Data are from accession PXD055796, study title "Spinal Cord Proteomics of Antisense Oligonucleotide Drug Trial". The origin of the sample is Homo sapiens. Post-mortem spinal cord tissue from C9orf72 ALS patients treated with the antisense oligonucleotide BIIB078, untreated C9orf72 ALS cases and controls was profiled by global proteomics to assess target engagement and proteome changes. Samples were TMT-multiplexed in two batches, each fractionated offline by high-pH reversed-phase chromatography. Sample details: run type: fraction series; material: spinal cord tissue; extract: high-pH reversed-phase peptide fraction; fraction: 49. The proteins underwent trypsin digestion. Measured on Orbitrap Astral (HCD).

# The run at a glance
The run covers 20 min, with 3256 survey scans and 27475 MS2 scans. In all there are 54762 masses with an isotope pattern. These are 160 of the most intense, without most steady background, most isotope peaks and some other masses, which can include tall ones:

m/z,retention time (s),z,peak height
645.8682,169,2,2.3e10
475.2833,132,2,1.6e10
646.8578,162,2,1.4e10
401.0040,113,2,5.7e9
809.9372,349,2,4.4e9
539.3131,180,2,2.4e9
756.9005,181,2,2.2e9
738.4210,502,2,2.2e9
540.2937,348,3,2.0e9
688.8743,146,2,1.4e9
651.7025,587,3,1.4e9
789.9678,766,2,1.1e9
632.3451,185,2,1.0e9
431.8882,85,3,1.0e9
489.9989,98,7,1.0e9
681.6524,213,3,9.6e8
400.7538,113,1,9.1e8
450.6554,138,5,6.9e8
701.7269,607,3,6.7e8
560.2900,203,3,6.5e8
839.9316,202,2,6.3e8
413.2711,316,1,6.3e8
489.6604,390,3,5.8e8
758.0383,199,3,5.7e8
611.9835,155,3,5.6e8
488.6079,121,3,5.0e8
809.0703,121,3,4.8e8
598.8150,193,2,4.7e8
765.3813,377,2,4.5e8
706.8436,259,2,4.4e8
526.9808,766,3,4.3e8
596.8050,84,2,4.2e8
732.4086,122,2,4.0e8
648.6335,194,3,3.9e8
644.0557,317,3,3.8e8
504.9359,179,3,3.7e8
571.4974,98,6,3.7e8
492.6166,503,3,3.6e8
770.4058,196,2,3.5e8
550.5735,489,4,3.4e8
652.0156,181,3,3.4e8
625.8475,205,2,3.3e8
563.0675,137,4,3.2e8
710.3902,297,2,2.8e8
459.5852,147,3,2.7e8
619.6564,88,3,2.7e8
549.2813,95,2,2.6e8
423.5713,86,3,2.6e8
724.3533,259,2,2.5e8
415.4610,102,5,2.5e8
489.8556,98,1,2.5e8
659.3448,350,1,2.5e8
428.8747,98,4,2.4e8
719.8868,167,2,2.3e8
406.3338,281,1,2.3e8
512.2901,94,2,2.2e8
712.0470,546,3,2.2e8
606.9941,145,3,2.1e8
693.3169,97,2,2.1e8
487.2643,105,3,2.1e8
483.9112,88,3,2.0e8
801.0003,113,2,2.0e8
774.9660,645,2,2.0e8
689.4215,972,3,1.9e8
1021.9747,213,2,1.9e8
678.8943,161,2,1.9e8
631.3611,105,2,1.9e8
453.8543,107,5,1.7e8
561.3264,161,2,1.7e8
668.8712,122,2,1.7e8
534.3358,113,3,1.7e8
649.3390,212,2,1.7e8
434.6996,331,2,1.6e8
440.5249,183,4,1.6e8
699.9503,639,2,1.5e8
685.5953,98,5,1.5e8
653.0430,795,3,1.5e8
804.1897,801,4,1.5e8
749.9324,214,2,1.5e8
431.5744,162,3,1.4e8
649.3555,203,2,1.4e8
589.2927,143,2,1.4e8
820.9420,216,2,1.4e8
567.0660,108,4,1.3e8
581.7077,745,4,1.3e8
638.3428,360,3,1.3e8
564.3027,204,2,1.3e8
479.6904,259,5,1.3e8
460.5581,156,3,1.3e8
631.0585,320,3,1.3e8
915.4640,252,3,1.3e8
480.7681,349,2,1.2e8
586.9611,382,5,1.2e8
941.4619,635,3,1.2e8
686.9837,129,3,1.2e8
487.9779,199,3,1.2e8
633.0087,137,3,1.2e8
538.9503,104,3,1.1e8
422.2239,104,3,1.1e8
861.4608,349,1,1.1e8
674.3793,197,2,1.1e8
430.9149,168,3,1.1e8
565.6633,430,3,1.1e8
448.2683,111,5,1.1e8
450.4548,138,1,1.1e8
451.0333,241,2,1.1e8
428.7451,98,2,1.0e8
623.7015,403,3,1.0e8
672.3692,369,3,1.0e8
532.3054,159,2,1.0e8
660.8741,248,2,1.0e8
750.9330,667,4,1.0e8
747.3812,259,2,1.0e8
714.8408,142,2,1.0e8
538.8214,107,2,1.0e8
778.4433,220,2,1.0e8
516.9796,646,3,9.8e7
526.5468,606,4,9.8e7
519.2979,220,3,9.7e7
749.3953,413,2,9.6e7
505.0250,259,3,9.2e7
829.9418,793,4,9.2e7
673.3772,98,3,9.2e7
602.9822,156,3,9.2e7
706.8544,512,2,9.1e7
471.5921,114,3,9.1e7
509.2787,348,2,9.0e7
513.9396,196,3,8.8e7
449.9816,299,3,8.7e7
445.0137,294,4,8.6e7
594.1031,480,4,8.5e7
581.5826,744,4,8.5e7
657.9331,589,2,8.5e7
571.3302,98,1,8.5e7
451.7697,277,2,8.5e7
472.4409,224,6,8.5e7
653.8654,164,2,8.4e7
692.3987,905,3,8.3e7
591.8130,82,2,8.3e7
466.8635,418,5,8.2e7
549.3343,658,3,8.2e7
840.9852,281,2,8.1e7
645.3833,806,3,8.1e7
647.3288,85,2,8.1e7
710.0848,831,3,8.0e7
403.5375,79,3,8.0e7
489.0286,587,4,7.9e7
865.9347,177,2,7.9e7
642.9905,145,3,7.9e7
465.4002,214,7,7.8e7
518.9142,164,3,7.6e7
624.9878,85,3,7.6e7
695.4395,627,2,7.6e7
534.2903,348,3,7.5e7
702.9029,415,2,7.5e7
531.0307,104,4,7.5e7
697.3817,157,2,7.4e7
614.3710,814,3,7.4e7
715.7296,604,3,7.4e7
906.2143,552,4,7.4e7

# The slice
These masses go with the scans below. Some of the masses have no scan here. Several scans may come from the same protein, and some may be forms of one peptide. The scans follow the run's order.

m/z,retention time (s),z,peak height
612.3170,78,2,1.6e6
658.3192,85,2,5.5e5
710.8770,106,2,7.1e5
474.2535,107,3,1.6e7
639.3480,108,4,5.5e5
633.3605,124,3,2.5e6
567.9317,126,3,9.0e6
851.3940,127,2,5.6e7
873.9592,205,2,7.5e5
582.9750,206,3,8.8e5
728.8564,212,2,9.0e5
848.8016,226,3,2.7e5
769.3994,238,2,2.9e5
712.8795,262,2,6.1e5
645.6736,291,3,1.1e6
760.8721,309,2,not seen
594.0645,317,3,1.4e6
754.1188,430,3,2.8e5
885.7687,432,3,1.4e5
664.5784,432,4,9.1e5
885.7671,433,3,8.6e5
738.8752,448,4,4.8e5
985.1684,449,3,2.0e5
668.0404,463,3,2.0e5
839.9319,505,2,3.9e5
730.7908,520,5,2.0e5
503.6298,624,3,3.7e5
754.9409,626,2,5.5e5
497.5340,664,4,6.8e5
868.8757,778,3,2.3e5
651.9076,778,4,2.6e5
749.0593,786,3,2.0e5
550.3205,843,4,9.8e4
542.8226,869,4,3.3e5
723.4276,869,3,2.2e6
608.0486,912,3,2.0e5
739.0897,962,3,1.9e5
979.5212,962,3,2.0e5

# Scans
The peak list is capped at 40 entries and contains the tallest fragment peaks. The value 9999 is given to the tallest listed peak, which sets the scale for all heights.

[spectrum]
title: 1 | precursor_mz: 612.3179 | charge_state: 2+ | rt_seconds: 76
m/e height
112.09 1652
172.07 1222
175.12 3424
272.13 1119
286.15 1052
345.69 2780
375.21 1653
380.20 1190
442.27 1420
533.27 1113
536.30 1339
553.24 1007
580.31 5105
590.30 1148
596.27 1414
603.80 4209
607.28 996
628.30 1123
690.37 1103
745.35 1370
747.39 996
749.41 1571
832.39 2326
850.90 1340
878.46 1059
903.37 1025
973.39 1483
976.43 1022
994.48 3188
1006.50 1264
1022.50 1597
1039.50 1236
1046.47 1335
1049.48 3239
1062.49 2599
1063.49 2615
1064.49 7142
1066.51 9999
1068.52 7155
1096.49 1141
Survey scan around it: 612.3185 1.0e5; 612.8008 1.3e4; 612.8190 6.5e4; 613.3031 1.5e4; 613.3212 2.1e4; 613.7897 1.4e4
Call: (+304.21)-SSGPGSTGNR - very strong
Annotation: 112.09 = R-NH3 immonium, 175.12 = y1, 272.13 = y2-NH3, 536.30 = b3, 603.80 = prec-NH3++, 690.37 = b5, 745.35 = y8, 832.39 = y9, 878.46 = b7

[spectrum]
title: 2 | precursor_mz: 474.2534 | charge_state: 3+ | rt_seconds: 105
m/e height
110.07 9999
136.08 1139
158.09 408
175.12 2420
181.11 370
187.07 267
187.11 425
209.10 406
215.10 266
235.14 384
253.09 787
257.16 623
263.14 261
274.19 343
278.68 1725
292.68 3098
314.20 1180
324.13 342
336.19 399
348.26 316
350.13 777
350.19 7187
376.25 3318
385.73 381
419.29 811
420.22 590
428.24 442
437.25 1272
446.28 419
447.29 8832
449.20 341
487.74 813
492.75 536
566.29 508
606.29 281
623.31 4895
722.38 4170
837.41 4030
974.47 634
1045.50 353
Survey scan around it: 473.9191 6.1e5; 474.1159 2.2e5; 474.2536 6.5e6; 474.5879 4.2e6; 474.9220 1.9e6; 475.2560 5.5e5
Call: (+304.21)-AAHDVGEYVR - very strong
Annotation: 110.07 = H immonium, 136.08 = Y immonium, 158.09 = y1-NH3, 175.12 = y1, 181.11 = AH-CO internal, 187.07 = GE internal, 187.11 = DV-CO internal, 209.10 = AH internal, 215.10 = DV internal, 235.14 = YV-CO internal, 253.09 = HD internal, 257.16 = y2-NH3, 263.14 = YV internal, 274.19 = y2, 292.68 = b3++, 324.13 = AHD internal, 348.26 = a1, 350.13 = GEY internal, 350.19 = b4++, 376.25 = b1, 419.29 = a2, 420.22 = y3-NH3, 428.24 = b6++, 437.25 = y3, 447.29 = b2, 449.20 = VGEY internal, 487.74 = y8++, 492.75 = b7++, 566.29 = y4, 606.29 = y5-NH3, 623.31 = y5, 722.38 = y6, 837.41 = y7, 974.47 = y8, 1045.50 = y9

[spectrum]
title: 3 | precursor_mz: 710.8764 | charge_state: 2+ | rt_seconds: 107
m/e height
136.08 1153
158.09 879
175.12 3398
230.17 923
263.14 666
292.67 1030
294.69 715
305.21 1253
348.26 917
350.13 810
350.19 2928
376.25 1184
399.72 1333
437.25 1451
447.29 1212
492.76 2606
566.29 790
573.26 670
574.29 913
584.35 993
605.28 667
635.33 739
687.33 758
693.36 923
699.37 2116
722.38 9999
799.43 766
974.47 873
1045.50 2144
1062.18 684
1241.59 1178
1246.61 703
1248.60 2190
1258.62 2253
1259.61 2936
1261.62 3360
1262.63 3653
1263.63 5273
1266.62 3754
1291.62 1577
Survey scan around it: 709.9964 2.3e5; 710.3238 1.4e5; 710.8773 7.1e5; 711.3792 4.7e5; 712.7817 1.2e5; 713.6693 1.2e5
The same neutral mass as scan 2, in a different charge state and at about the same time. Shared peaks include scan 2's b2, b7++, y1, y3, y4, y6, y8 and y9.
Call: (+304.21)-AAHDVGEYVR - very strong
Annotation: 136.08 = Y immonium, 158.09 = y1-NH3, 175.12 = y1, 263.14 = YV internal, 305.21 = whole tag, 348.26 = a1, 350.13 = GEY internal, 376.25 = b1, 399.72 = b5++, 437.25 = y3, 447.29 = b2, 492.76 = b7++, 566.29 = y4, 574.29 = b8++, 584.35 = b3, 699.37 = b4, 722.38 = y6, 974.47 = y8, 1045.50 = y9

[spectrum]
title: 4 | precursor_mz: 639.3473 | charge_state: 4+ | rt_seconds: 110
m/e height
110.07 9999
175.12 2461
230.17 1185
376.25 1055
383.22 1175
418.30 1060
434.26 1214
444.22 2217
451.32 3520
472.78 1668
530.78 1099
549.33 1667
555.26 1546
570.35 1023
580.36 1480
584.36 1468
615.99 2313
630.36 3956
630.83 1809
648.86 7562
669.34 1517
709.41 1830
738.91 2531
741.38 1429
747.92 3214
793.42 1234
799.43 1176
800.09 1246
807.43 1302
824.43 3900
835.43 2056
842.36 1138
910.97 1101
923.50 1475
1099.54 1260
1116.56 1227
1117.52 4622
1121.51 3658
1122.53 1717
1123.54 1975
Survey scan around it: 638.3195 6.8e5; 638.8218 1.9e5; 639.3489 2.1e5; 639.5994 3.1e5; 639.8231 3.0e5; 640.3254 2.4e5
Call: (+304.21)-EK(+304.21)TEAEPTHVN(+0.98)EEK(+304.21) - very strong
Annotation: 110.07 = H immonium, 434.26 = b1, 451.32 = y1, 530.78 = y6++, 580.36 = y2, 615.99 = b11+++, 648.86 = b6++, 709.41 = y3, 738.91 = b8-H2O++, 747.92 = b8++, 807.43 = b9-H2O++, 824.43 = y4, 923.50 = y5

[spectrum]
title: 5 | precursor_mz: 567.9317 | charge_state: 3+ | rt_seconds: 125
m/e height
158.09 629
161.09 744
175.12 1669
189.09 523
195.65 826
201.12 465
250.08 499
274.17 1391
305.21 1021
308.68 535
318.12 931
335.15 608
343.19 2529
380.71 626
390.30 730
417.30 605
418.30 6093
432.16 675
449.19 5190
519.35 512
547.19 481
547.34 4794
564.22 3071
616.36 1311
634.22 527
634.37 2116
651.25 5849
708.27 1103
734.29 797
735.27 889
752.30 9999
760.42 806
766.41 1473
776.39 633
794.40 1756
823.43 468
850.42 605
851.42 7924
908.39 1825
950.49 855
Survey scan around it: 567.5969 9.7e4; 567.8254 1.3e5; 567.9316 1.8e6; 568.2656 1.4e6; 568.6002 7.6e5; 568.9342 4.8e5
Call: (+304.21)-LESC(+57.02)GVTSDNC(+57.02)R - very strong
Annotation: 158.09 = y1-NH3, 161.09 = TS-CO internal, 175.12 = y1, 189.09 = TS internal, 201.12 = VT internal, 305.21 = whole tag, 318.12 = y2-NH3, 335.15 = y2, 390.30 = a1, 418.30 = b1, 432.16 = y3-NH3, 449.19 = y3, 519.35 = a2, 547.19 = y4-NH3, 547.34 = b2, 564.22 = y4, 616.36 = b3-H2O, 634.22 = y5-NH3, 634.37 = b3, 651.25 = y5, 734.29 = y6-H2O, 735.27 = y6-NH3, 752.30 = y6, 766.41 = a4, 776.39 = b4-H2O, 794.40 = b4, 823.43 = a5, 851.42 = b5, 908.39 = y8, 950.49 = b6

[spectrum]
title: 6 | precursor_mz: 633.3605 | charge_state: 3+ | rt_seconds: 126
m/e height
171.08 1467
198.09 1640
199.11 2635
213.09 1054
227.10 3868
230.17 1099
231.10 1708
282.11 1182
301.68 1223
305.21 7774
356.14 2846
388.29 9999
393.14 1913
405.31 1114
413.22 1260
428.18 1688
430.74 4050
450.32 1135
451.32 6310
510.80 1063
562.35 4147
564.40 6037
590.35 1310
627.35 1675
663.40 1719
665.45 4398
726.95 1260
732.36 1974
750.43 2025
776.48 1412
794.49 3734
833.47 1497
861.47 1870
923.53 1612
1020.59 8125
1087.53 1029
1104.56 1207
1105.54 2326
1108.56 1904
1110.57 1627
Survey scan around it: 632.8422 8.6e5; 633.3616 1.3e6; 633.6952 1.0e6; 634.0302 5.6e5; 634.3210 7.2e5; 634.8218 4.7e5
Call: QSTEK(+304.21)PEETLK(+304.21) - very strong
Annotation: 198.09 = b2-H2O, 199.11 = PE-CO internal, 213.09 = TE-H2O internal, 227.10 = PE internal, 231.10 = TE internal, 305.21 = whole tag, 356.14 = PEE internal, 428.18 = b4-H2O, 430.74 = b5-H2O++, 451.32 = y1, 510.80 = y6++, 562.35 = EK(+304.21) internal, 564.40 = y2, 627.35 = prec-H2O+++, 663.40 = TEK(+304.21) internal, 665.45 = y3, 726.95 = y7++, 750.43 = STEK(+304.21) internal, 776.48 = y4-H2O, 794.49 = y4, 861.47 = b5-NH3, 923.53 = y5, 1020.59 = y6

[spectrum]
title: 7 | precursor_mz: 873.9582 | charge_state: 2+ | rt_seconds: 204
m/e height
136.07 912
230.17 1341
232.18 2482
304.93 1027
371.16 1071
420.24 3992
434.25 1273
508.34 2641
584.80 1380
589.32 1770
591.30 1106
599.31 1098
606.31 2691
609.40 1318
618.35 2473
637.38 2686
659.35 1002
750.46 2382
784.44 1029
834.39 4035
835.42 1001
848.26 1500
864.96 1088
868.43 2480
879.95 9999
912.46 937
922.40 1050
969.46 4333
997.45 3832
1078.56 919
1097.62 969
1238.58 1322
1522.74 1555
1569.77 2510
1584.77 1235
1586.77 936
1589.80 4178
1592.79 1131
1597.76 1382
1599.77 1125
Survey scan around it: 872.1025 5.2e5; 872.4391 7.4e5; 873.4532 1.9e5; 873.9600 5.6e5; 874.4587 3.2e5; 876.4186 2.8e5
Call: (+304.21)-DADGNGYIEGK(+304.21) - very strong
Annotation: 136.07 = Y immonium, 420.24 = b1, 508.34 = y2, 606.31 = b3, 637.38 = y3, 750.46 = y4, 834.39 = b6, 864.96 = prec-H2O++, 969.46 = a7, 997.45 = b7

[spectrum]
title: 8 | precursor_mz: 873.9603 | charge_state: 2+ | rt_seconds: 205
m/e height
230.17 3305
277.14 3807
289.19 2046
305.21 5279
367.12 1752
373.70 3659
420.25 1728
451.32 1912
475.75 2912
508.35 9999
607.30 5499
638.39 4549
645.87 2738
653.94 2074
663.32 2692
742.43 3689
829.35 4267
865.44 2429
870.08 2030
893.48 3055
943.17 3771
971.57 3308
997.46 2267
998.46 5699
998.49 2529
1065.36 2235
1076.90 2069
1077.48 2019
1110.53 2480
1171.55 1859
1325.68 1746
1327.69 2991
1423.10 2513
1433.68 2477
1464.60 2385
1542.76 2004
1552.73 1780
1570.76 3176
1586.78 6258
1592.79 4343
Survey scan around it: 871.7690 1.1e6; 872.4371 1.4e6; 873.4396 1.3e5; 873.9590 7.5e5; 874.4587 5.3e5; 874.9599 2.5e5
Same precursor as scan 7 and at about the same time. Recurring here: scan 7's b1, b7 and y2.
Call: (+304.21)-DADGNGYIEGK(+304.21) - very strong
Annotation: 305.21 = whole tag, 420.25 = b1, 451.32 = y1, 508.35 = y2, 663.32 = b4, 865.44 = prec-NH3++, 997.46 = b7, 1110.53 = b8, 1327.69 = y10

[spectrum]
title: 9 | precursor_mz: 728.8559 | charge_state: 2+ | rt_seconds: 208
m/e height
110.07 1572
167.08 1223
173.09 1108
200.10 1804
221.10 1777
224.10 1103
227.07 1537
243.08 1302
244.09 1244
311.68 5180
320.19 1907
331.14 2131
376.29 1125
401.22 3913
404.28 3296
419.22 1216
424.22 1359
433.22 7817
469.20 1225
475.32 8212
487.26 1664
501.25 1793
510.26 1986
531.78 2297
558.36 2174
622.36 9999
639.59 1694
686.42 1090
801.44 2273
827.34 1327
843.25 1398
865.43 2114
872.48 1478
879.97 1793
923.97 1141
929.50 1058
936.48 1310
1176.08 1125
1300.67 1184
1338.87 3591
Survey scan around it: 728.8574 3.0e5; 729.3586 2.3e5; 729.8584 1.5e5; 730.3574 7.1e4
Call: (+304.21)-VAM(+15.99)QDATAQMA - very strong
Annotation: 221.10 = y2, 331.14 = y3-H2O, 376.29 = a1, 404.28 = b1, 475.32 = b2, 558.36 = b3-CH4SO, 622.36 = b3, 865.43 = b5, 872.48 = b6-CH4SO, 936.48 = b6

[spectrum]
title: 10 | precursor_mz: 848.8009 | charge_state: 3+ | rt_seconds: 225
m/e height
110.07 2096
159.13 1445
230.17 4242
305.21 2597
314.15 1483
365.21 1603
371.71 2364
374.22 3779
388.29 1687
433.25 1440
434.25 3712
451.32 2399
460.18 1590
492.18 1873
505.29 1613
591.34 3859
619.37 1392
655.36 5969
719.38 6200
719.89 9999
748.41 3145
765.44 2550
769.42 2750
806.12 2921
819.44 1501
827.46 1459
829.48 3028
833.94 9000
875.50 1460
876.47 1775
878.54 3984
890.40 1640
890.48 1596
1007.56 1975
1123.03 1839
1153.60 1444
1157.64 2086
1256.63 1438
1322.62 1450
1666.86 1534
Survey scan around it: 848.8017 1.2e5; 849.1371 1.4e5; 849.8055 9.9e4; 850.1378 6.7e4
Call: (+304.21)-EK(+304.21)EDAQEVELQEGK(+304.21) - very strong
Annotation: 305.21 = whole tag, 374.22 = y4-H2O++, 434.25 = b1, 451.32 = y1, 591.34 = b5++, 619.37 = y3-H2O, 655.36 = b6++, 719.89 = b7++, 748.41 = y4-NH3, 765.44 = y4, 769.42 = b8++, 833.94 = b9++, 878.54 = y5, 890.48 = b10++, 1007.56 = y6, 1666.86 = b9

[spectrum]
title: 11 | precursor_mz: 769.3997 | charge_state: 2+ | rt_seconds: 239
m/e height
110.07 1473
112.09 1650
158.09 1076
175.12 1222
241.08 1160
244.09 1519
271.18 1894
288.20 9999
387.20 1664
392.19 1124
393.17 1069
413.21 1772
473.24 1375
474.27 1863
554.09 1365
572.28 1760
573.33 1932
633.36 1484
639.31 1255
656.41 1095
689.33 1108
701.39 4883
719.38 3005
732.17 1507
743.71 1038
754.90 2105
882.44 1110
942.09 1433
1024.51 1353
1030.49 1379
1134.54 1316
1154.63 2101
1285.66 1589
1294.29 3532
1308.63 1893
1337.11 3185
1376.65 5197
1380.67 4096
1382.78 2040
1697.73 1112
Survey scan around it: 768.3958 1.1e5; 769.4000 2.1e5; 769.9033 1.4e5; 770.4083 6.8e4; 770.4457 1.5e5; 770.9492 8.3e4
Call: (+304.21)-GQMTDQVADLR - very strong
Annotation: 112.09 = R-NH3 immonium, 158.09 = y1-NH3, 175.12 = y1, 271.18 = y2-NH3, 288.20 = y2, 474.27 = y4, 573.33 = y5, 701.39 = y6, 1030.49 = y9-H2O

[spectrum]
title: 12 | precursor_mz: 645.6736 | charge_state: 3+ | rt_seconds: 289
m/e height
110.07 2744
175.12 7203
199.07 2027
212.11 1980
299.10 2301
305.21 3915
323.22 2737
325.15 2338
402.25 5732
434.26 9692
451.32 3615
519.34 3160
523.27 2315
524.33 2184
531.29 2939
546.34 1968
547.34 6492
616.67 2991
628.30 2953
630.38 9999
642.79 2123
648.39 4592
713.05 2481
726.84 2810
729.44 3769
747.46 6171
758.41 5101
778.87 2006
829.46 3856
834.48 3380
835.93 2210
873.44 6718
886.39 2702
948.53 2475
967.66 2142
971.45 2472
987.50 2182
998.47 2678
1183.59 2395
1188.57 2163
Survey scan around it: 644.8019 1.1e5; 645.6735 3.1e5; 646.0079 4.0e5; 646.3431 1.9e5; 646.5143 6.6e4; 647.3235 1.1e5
Call: (+304.21)-ELTVSNNDINEAGVR - very strong
Annotation: 175.12 = y1, 305.21 = whole tag, 402.25 = y4, 434.26 = b1, 519.34 = a2, 531.29 = y5, 547.34 = b2, 628.30 = y6-NH3, 630.38 = b3-H2O, 648.39 = b3, 729.44 = b4-H2O, 747.46 = b4, 758.41 = y7, 834.48 = b5, 873.44 = y8, 948.53 = b6, 987.50 = y9, 1188.57 = y11

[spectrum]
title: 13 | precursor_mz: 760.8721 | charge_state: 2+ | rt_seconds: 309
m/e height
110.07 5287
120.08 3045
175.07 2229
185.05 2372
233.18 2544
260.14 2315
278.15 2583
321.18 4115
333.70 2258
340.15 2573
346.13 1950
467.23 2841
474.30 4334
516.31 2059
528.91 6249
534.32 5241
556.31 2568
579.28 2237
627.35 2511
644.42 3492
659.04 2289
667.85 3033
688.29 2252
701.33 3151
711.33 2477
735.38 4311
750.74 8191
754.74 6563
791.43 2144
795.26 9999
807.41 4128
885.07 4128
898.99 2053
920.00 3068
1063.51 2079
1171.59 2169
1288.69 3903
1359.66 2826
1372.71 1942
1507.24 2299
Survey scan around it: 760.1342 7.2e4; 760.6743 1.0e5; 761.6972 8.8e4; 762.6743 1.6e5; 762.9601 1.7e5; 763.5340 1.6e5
Call: (+304.21)-TQTGDSSSISSF - weak
Annotation: 120.08 = F immonium, 340.15 = y3, 516.31 = b2-H2O, 534.32 = b2, 807.41 = b5

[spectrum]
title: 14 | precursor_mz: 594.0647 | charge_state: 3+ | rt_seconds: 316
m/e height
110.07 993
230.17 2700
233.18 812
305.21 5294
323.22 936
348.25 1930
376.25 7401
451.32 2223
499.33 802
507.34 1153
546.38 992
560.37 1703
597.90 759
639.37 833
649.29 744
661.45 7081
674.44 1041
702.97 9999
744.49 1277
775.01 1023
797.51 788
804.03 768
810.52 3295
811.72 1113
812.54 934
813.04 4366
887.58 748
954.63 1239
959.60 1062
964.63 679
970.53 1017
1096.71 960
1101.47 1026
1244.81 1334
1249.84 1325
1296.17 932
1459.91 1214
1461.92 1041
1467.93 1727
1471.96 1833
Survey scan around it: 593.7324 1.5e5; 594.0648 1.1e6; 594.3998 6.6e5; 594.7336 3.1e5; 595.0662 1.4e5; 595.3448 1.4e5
Call: (+304.21)-APLTK(+304.21)PLK(+304.21) - strong
Annotation: 305.21 = whole tag, 348.25 = a1, 376.25 = b1, 451.32 = y1, 560.37 = b5++, 597.90 = y5++, 661.45 = y3, 702.97 = y7++, 744.49 = PLTK(+304.21) internal, 954.63 = PLTK(+304.21)PL internal

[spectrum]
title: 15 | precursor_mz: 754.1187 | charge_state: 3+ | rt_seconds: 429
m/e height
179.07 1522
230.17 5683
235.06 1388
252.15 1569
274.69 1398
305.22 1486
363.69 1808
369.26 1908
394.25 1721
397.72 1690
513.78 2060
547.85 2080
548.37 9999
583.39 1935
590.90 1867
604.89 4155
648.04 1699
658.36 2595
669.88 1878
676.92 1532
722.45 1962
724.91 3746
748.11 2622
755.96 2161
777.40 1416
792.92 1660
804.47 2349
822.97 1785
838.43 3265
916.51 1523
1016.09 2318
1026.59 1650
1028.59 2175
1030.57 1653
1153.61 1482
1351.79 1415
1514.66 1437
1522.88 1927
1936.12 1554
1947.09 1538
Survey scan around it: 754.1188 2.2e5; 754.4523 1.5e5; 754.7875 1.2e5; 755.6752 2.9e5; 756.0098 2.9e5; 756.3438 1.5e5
Call: (+304.21)-K(+304.21)LTGSLSGWSSPK(+304.21) - weak
Annotation: 274.69 = y2++, 305.22 = whole tag, 369.26 = b1++, 548.37 = y2, 604.89 = b6++, 676.92 = b8++, 722.45 = y4, 748.11 = prec-H2O+++, 804.47 = b10-H2O++

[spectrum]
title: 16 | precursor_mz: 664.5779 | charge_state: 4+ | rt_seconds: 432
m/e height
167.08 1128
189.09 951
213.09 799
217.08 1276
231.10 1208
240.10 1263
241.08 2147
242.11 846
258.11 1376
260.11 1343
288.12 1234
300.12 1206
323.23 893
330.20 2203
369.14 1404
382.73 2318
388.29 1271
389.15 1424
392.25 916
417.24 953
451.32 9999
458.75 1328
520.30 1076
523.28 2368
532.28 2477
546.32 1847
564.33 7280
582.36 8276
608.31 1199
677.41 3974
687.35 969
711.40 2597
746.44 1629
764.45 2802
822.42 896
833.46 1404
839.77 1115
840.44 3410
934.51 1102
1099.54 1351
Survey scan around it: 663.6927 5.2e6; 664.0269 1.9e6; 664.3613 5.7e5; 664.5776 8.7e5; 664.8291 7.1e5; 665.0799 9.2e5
Call: (+304.21)-SATLSSTESTASEMQEEMK(+304.21) - very strong
Annotation: 213.09 = TE-H2O internal, 217.08 = ES internal, 231.10 = TE internal, 240.10 = QE-H2O internal, 258.11 = QE internal, 260.11 = MQ internal, 288.12 = ASE internal, 389.15 = EMQ internal, 392.25 = b1, 451.32 = y1, 546.32 = b3-H2O, 564.33 = b3, 582.36 = y2, 677.41 = b4, 711.40 = y3, 746.44 = b5-H2O, 764.45 = b5, 822.42 = y4-H2O, 833.46 = b6-H2O, 840.44 = y4, 934.51 = b7-H2O, 1099.54 = y6

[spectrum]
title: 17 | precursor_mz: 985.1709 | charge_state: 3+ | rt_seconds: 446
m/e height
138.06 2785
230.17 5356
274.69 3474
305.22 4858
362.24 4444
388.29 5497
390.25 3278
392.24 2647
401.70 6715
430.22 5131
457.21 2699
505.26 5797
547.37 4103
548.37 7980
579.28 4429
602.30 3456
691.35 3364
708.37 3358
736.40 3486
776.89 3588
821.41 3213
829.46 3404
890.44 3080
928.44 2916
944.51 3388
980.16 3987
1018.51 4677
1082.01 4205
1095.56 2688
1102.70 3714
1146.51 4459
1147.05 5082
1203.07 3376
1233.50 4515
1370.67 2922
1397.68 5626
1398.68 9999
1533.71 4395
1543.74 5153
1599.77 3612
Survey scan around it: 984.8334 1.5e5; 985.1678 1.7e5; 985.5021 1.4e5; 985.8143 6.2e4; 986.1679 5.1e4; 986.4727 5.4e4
Call: no reliable match

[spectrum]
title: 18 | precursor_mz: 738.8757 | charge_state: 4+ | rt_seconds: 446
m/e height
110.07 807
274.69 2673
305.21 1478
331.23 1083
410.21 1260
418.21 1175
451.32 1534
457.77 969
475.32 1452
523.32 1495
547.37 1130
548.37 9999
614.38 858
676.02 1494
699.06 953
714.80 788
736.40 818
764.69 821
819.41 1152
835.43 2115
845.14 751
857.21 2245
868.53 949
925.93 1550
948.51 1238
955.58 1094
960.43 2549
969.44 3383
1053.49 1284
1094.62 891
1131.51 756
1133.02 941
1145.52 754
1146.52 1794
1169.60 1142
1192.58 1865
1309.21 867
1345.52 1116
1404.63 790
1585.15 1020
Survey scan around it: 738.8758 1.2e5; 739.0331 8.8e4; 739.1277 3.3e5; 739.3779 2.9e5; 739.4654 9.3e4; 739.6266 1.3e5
Call: (+304.21)-GIC(+57.02)EALEDSDGRQDSPAGELPK(+304.21) - strong
Annotation: 274.69 = y2++, 305.21 = whole tag, 331.23 = y3++, 451.32 = y1, 475.32 = b2, 548.37 = y2, 835.43 = b5, 925.93 = b14++, 948.51 = b6, 960.43 = b15-H2O++, 969.44 = b15++, 1053.49 = b17++, 1146.52 = b19++, 1192.58 = b8

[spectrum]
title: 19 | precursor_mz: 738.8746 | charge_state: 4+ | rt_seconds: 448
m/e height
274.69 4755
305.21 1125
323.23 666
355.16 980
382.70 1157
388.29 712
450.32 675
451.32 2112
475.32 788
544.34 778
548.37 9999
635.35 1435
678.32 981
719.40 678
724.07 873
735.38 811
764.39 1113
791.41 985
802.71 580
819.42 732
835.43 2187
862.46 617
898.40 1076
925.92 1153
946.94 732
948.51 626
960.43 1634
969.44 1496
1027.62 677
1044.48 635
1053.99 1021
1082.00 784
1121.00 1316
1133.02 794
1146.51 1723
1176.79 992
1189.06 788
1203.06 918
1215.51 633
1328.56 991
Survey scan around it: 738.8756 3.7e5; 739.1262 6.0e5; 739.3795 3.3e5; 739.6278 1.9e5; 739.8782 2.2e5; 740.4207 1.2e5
The same precursor as scan 18 and at about the same time. Recurring here: scan 18's b5, b6, b14++, b15++, b19++, y1, y2 and y2++.
Call: (+304.21)-GIC(+57.02)EALEDSDGRQDSPAGELPK(+304.21) - very strong
Annotation: 274.69 = y2++, 305.21 = whole tag, 355.16 = PAGE internal, 451.32 = y1, 475.32 = b2, 548.37 = y2, 635.35 = b3, 764.39 = b4, 835.43 = b5, 925.92 = b14++, 948.51 = b6, 960.43 = b15-H2O++, 969.44 = b15++, 1044.48 = b17-H2O++, 1082.00 = b18++, 1146.51 = b19++, 1203.06 = b20++

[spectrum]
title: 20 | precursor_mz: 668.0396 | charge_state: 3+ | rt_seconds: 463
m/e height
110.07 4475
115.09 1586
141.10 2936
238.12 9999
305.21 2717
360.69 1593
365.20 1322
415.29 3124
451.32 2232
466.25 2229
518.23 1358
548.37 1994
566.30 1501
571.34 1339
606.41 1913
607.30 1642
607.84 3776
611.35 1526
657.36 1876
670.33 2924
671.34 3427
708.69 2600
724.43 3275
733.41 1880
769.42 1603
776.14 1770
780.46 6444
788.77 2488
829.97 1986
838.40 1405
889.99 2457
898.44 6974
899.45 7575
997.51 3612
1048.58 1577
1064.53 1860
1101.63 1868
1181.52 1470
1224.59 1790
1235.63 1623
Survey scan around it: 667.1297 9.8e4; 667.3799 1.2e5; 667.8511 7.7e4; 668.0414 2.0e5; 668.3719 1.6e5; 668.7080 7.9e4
Call: (+304.21)-TFINLM(+15.99)THIC(+57.02)K(+304.21) - strong
Annotation: 110.07 = H immonium, 305.21 = whole tag, 451.32 = y1, 611.35 = y2, 724.43 = y3, 780.46 = b4

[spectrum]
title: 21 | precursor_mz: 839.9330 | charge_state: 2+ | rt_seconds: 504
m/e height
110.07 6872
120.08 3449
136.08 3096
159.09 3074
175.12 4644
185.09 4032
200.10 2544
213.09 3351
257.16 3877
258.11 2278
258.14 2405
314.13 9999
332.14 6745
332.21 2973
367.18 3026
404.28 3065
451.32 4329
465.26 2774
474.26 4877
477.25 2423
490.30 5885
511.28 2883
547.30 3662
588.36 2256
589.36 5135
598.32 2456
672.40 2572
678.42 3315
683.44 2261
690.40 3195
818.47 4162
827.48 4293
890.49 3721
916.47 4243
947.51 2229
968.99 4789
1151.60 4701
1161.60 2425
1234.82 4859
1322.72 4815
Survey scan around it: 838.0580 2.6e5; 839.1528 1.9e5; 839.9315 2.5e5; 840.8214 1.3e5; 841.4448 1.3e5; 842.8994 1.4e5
Call: (+304.21)-NAVTQEFGPVPDT - very strong
Annotation: 120.08 = F immonium, 314.13 = y3-H2O, 332.14 = y3, 490.30 = b2, 589.36 = b3, 672.40 = b4-H2O, 690.40 = b4, 818.47 = b5, 947.51 = b6, 1151.60 = b8

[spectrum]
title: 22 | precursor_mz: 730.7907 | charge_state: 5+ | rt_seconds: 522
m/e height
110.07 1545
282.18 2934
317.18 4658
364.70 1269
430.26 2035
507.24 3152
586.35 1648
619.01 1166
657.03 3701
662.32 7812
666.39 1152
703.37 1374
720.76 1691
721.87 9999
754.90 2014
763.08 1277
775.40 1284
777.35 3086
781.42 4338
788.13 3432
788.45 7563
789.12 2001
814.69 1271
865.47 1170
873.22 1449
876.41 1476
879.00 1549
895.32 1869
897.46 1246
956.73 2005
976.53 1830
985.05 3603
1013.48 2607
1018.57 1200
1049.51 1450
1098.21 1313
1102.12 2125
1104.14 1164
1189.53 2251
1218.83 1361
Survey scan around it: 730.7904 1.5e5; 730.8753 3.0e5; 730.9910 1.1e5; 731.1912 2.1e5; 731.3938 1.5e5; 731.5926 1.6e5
Call: (+304.21)-PEDGAGDGGEVPALIPDGEPLREEQRPLK(+304.21) - weak
Annotation: 703.37 = b4, 788.13 = y18+++, 1189.53 = b10

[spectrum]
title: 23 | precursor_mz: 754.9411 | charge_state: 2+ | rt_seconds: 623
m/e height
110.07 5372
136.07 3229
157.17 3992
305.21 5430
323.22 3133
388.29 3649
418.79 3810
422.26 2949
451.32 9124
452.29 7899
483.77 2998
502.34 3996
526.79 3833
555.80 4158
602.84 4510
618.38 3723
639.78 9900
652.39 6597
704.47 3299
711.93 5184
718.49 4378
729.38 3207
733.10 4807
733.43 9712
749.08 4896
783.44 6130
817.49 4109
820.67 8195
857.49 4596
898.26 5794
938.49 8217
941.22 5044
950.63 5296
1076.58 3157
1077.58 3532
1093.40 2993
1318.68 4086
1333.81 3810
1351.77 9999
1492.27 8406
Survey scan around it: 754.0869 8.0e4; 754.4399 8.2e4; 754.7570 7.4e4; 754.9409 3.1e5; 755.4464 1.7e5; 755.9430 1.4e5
Call: (+304.21)-FVTMFQK(+304.21) - strong
Annotation: 305.21 = whole tag, 451.32 = y1, 652.39 = b3, 783.44 = b4, 857.49 = y4

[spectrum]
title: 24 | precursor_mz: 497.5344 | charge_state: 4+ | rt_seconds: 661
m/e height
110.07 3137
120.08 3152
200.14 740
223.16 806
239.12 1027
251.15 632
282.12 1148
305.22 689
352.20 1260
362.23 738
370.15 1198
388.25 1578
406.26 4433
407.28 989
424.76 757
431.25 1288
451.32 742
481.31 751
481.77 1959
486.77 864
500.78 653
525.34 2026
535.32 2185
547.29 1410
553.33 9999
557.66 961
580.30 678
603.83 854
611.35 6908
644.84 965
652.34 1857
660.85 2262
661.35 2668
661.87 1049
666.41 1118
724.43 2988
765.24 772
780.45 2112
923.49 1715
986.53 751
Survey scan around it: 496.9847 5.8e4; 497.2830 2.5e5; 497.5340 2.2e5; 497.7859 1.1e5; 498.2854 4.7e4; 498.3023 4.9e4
Call: (+304.21)-TFINLMTHIC(+57.02)K(+304.21) via the M+1 peak - very strong
Annotation: 110.07 = H immonium, 120.08 = F immonium, 223.16 = HI-CO internal, 239.12 = TH internal, 251.15 = HI internal, 305.22 = whole tag, 352.20 = THI internal, 370.15 = MTH internal, 406.26 = b1, 431.25 = y4++, 451.32 = y1, 481.77 = y5++, 525.34 = a2, 535.32 = b2-H2O, 547.29 = y6++, 553.33 = b2, 603.83 = y7++, 611.35 = y2, 652.34 = y8-NH3++, 660.85 = y8++, 661.35 = y8++ iso1, 666.41 = b3, 724.43 = y3, 780.45 = b4

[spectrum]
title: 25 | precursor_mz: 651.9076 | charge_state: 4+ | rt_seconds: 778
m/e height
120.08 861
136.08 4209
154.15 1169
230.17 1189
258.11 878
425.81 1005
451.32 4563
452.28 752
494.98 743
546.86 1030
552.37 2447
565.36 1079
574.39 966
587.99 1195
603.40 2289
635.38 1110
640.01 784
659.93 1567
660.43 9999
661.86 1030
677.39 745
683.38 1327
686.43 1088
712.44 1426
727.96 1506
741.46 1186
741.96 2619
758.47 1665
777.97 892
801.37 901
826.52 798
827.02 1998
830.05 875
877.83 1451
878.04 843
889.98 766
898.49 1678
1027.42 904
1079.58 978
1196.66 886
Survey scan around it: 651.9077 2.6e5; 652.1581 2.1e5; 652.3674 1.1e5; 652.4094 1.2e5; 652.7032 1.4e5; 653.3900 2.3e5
Call: (+304.21)-K(+304.21)LIELNYLGTVSLTK(+304.21) - very strong
Annotation: 136.08 = Y immonium, 425.81 = b2++, 451.32 = y1, 546.86 = b4++, 552.37 = y2, 603.40 = b5++, 660.43 = b6++, 741.96 = b7++, 827.02 = b9++

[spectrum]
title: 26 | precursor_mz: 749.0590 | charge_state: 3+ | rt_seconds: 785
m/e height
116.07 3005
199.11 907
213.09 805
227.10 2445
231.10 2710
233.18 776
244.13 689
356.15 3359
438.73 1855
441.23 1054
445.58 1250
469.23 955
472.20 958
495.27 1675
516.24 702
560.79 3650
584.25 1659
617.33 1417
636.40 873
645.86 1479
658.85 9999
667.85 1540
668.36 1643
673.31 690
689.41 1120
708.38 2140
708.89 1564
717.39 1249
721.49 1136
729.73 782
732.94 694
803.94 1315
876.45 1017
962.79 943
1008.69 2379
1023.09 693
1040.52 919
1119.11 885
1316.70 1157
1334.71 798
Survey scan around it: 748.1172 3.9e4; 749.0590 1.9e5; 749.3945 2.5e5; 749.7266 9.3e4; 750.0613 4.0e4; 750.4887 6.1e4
Call: (+304.21)-RGNEDIMITVIPEEIDP - very strong
Annotation: 116.07 = y1, 199.11 = PE-CO internal, 213.09 = y2-H2O, 227.10 = PE internal, 231.10 = y2, 356.15 = PEE internal, 438.73 = b5++, 472.20 = NEDI internal, 495.27 = b6++, 560.79 = b7++, 584.25 = y5-H2O, 617.33 = b8++, 658.85 = b9-H2O++, 667.85 = b9++, 668.36 = b9++ iso1, 708.38 = b10-H2O++, 717.39 = b10++, 876.45 = b5, 1316.70 = b9-H2O, 1334.71 = b9

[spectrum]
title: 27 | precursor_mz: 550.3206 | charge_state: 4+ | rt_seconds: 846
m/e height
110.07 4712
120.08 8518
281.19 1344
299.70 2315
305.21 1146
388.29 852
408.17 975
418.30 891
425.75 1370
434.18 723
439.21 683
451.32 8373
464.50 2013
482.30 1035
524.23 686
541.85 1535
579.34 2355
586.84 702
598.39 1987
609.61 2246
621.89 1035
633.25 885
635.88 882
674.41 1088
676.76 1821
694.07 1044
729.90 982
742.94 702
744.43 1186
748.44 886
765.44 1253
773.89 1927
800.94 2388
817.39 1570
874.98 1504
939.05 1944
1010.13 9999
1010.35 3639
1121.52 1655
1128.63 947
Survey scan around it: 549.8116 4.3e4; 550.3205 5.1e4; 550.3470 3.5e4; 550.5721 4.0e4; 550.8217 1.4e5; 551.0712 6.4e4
Call: (+304.21)-ADVLFIHGLMGAAFK(+304.21) - very strong
Annotation: 110.07 = H immonium, 120.08 = F immonium, 299.70 = y2++, 439.21 = HGLM internal, 451.32 = y1, 579.34 = b8++, 598.39 = y2, 635.88 = b9++, 729.90 = b11++, 748.44 = y11++, 765.44 = b12++, 800.94 = b13++

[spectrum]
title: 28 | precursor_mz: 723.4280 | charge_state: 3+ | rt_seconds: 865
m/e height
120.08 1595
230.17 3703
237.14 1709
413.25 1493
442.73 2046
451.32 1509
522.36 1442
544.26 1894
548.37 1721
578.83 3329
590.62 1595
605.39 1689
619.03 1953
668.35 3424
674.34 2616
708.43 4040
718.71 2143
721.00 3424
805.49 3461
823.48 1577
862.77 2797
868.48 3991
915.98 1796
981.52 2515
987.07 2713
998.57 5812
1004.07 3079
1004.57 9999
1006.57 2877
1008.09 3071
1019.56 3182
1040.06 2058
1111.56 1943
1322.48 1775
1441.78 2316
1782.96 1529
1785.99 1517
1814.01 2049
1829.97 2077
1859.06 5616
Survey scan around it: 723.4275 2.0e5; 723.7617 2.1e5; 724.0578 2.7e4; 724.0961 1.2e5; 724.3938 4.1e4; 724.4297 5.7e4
Call: (+304.21)-FTDALELLRPWAK(+304.21) - very strong
Annotation: 120.08 = F immonium, 451.32 = y1, 522.36 = y2, 668.35 = b3, 708.43 = y3, 805.49 = y4, 981.52 = b6

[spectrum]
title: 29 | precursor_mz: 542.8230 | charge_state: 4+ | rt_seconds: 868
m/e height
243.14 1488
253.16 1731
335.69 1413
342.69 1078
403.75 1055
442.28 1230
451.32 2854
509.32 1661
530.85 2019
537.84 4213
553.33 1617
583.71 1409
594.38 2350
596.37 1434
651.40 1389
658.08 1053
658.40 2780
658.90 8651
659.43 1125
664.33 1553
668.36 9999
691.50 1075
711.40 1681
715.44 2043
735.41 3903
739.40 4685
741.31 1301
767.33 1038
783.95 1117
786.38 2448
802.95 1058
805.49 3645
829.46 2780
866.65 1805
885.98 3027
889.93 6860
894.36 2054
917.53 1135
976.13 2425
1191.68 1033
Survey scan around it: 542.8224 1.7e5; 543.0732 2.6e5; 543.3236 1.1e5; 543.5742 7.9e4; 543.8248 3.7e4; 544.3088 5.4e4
Same neutral mass as scan 28, in a different charge state and at about the same time. Shared peaks include scan 28's b3, y1 and y4.
Call: (+304.21)-FTDALELLRPWAK(+304.21) - very strong
Annotation: 243.14 = LE internal, 253.16 = y2-NH3++, 451.32 = y1, 537.84 = y6++, 553.33 = b2, 594.38 = y7++, 658.90 = y8++, 668.36 = b3, 711.40 = a4, 715.44 = y9++, 739.40 = b4, 805.49 = y4

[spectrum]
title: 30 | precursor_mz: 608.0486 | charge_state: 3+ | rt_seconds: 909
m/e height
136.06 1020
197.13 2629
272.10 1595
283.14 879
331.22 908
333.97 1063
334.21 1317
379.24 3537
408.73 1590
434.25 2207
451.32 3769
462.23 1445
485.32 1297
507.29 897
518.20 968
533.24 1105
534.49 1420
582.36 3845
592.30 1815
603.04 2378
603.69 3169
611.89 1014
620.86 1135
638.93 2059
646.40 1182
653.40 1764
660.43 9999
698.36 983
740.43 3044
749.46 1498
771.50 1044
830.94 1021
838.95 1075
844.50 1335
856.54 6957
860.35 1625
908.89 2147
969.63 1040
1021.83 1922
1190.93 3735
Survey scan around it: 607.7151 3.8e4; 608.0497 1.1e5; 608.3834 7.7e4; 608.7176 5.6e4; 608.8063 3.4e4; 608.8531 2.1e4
Call: (+304.21)-ELLPVLISAMK(+304.21) - very strong
Annotation: 434.25 = b1, 451.32 = y1, 582.36 = y2, 653.40 = y3, 660.43 = b3, 740.43 = y4, 856.54 = b5, 969.63 = b6

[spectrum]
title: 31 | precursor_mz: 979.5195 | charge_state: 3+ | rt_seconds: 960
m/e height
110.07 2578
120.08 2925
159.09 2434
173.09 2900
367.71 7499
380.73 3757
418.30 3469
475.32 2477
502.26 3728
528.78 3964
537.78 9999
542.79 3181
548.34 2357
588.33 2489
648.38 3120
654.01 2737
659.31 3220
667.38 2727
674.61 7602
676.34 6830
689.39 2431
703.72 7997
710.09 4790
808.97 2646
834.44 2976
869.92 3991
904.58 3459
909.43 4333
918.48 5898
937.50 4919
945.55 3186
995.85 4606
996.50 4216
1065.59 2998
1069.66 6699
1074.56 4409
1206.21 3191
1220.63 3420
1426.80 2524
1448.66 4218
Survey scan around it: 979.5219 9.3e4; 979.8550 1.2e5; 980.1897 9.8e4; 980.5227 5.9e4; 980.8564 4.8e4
Call: (+304.21)-VAMQDATAQMAMLQFISSGLSK(+304.21) - weak
Annotation: 120.08 = F immonium, 475.32 = b2, 1074.56 = b8-H2O, 1220.63 = b9

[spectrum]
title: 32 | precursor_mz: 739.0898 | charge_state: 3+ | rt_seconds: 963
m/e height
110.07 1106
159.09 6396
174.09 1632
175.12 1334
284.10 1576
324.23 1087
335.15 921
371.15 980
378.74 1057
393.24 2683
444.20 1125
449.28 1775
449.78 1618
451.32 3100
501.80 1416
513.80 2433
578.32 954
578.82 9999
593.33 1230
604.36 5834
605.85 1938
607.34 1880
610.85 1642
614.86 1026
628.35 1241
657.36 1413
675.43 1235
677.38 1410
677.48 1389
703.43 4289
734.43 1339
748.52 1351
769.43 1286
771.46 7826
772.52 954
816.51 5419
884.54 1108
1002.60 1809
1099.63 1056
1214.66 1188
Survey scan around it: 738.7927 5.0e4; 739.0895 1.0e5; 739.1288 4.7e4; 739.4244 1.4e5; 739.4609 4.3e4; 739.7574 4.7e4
Call: (+304.21)-LADVLWNSQIPLLIC(+57.02)R - very strong
Annotation: 159.09 = W immonium, 175.12 = y1, 324.23 = IPL internal, 335.15 = y2, 604.36 = b3, 607.34 = y10++, 675.43 = a4, 703.43 = b4, 771.46 = y6, 816.51 = b5, 884.54 = y7, 1002.60 = b6, 1099.63 = y9

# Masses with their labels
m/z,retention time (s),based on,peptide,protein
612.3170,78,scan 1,(+304.21)-SSGPGSTGNR,FGA
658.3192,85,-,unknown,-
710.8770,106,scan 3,(+304.21)-AAHDVGEYVR,ATP6V1H
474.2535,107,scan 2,(+304.21)-AAHDVGEYVR,ATP6V1H
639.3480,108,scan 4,(+304.21)-EK(+304.21)TEAEPTHVN(+0.98)EEK(+304.21),AKAP12
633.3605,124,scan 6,QSTEK(+304.21)PEETLK(+304.21),AKAP12
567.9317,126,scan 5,(+304.21)-LESC(+57.02)GVTSDNC(+57.02)R,RNH1
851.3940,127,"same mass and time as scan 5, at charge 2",(+304.21)-LESC(+57.02)GVTSDNC(+57.02)R,RNH1
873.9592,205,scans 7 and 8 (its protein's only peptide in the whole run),(+304.21)-DADGNGYIEGK(+304.21),CALB2 (rests on one peptide)
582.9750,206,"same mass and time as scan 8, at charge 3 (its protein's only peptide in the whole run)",(+304.21)-DADGNGYIEGK(+304.21),CALB2 (rests on one peptide)
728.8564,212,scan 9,(+304.21)-VAM(+15.99)QDATAQMA,ACO2
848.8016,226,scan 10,(+304.21)-EK(+304.21)EDAQEVELQEGK(+304.21),AKAP12
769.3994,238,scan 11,(+304.21)-GQMTDQVADLR,VCL
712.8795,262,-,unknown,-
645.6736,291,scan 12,(+304.21)-ELTVSNNDINEAGVR,RNH1
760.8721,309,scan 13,(+304.21)-TQTGDSSSISSF (uncertain),"GRIPAP1, if the peptide is right"
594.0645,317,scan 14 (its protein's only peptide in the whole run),(+304.21)-APLTK(+304.21)PLK(+304.21),CRP (rests on one peptide)
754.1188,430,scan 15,(+304.21)-K(+304.21)LTGSLSGWSSPK(+304.21) (uncertain),"ACO2, if the peptide is right"
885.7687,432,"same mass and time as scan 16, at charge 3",(+304.21)-SATLSSTESTASEMQEEMK(+304.21),AKAP12
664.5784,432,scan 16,(+304.21)-SATLSSTESTASEMQEEMK(+304.21),AKAP12
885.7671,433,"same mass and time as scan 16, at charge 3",(+304.21)-SATLSSTESTASEMQEEMK(+304.21),AKAP12
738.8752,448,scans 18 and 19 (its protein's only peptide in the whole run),(+304.21)-GIC(+57.02)EALEDSDGRQDSPAGELPK(+304.21),MATN2 (rests on one peptide)
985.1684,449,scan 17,unknown,-
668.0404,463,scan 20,(+304.21)-TFINLM(+15.99)THIC(+57.02)K(+304.21),ATP6V1H
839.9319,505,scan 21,(+304.21)-NAVTQEFGPVPDT,ACO2
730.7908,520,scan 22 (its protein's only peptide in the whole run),(+304.21)-PEDGAGDGGEVPALIPDGEPLREEQRPLK(+304.21) (uncertain),"TMEM151A, if the peptide is right (rests on one peptide)"
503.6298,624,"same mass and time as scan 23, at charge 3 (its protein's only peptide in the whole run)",(+304.21)-FVTMFQK(+304.21),GPNMB (rests on one peptide)
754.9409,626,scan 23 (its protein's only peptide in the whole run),(+304.21)-FVTMFQK(+304.21),GPNMB (rests on one peptide)
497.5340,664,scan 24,(+304.21)-TFINLMTHIC(+57.02)K(+304.21) via the M+1 peak,ATP6V1H
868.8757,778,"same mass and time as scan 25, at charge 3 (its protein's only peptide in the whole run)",(+304.21)-K(+304.21)LIELNYLGTVSLTK(+304.21),DHRS7 (rests on one peptide)
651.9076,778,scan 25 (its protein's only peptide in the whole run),(+304.21)-K(+304.21)LIELNYLGTVSLTK(+304.21),DHRS7 (rests on one peptide)
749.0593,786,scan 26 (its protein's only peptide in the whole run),(+304.21)-RGNEDIMITVIPEEIDP,HTRA1 (rests on one peptide)
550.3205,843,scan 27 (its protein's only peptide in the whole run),(+304.21)-ADVLFIHGLMGAAFK(+304.21),SERAC1 (rests on one peptide)
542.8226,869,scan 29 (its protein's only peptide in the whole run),(+304.21)-FTDALELLRPWAK(+304.21),TTC39B (rests on one peptide)
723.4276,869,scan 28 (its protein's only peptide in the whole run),(+304.21)-FTDALELLRPWAK(+304.21),TTC39B (rests on one peptide)
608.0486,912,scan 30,(+304.21)-ELLPVLISAMK(+304.21),VCL
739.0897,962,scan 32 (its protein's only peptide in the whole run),(+304.21)-LADVLWNSQIPLLIC(+57.02)R,NAE1 (rests on one peptide)
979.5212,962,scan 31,(+304.21)-VAMQDATAQMAMLQFISSGLSK(+304.21) (uncertain),"ACO2, if the peptide is right"

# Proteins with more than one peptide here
- Scans 2, 3, 20 and 24: 2 peptides of V-type proton ATPase subunit H (ATP6V1H, Q9UI12). These scans cover residues 76-86 and 410-419 of its 483 residues.
- Scans 4, 6, 10 and 16: 4 peptides of A-kinase anchor protein 12 (AKAP12, Q02952). These scans cover residues 234-244, 640-658, 1344-1357 and 1737-1750 of its 1782 residues.
- Scans 5 and 12: 2 peptides of Ribonuclease inhibitor (RNH1, P13489). These scans cover residues 174-188 and 206-217 of its 461 residues.
- Scans 9 and 21: 2 peptides of Aconitate hydratase, mitochondrial (ACO2, Q99798). These scans cover residues 96-106 and 634-646 of its 780 residues. Scans 15 and 31 may belong here too.
- Scans 11 and 30: 2 peptides of Vinculin (VCL, P18206). These scans cover residues 200-210 and 329-339 of its 1134 residues.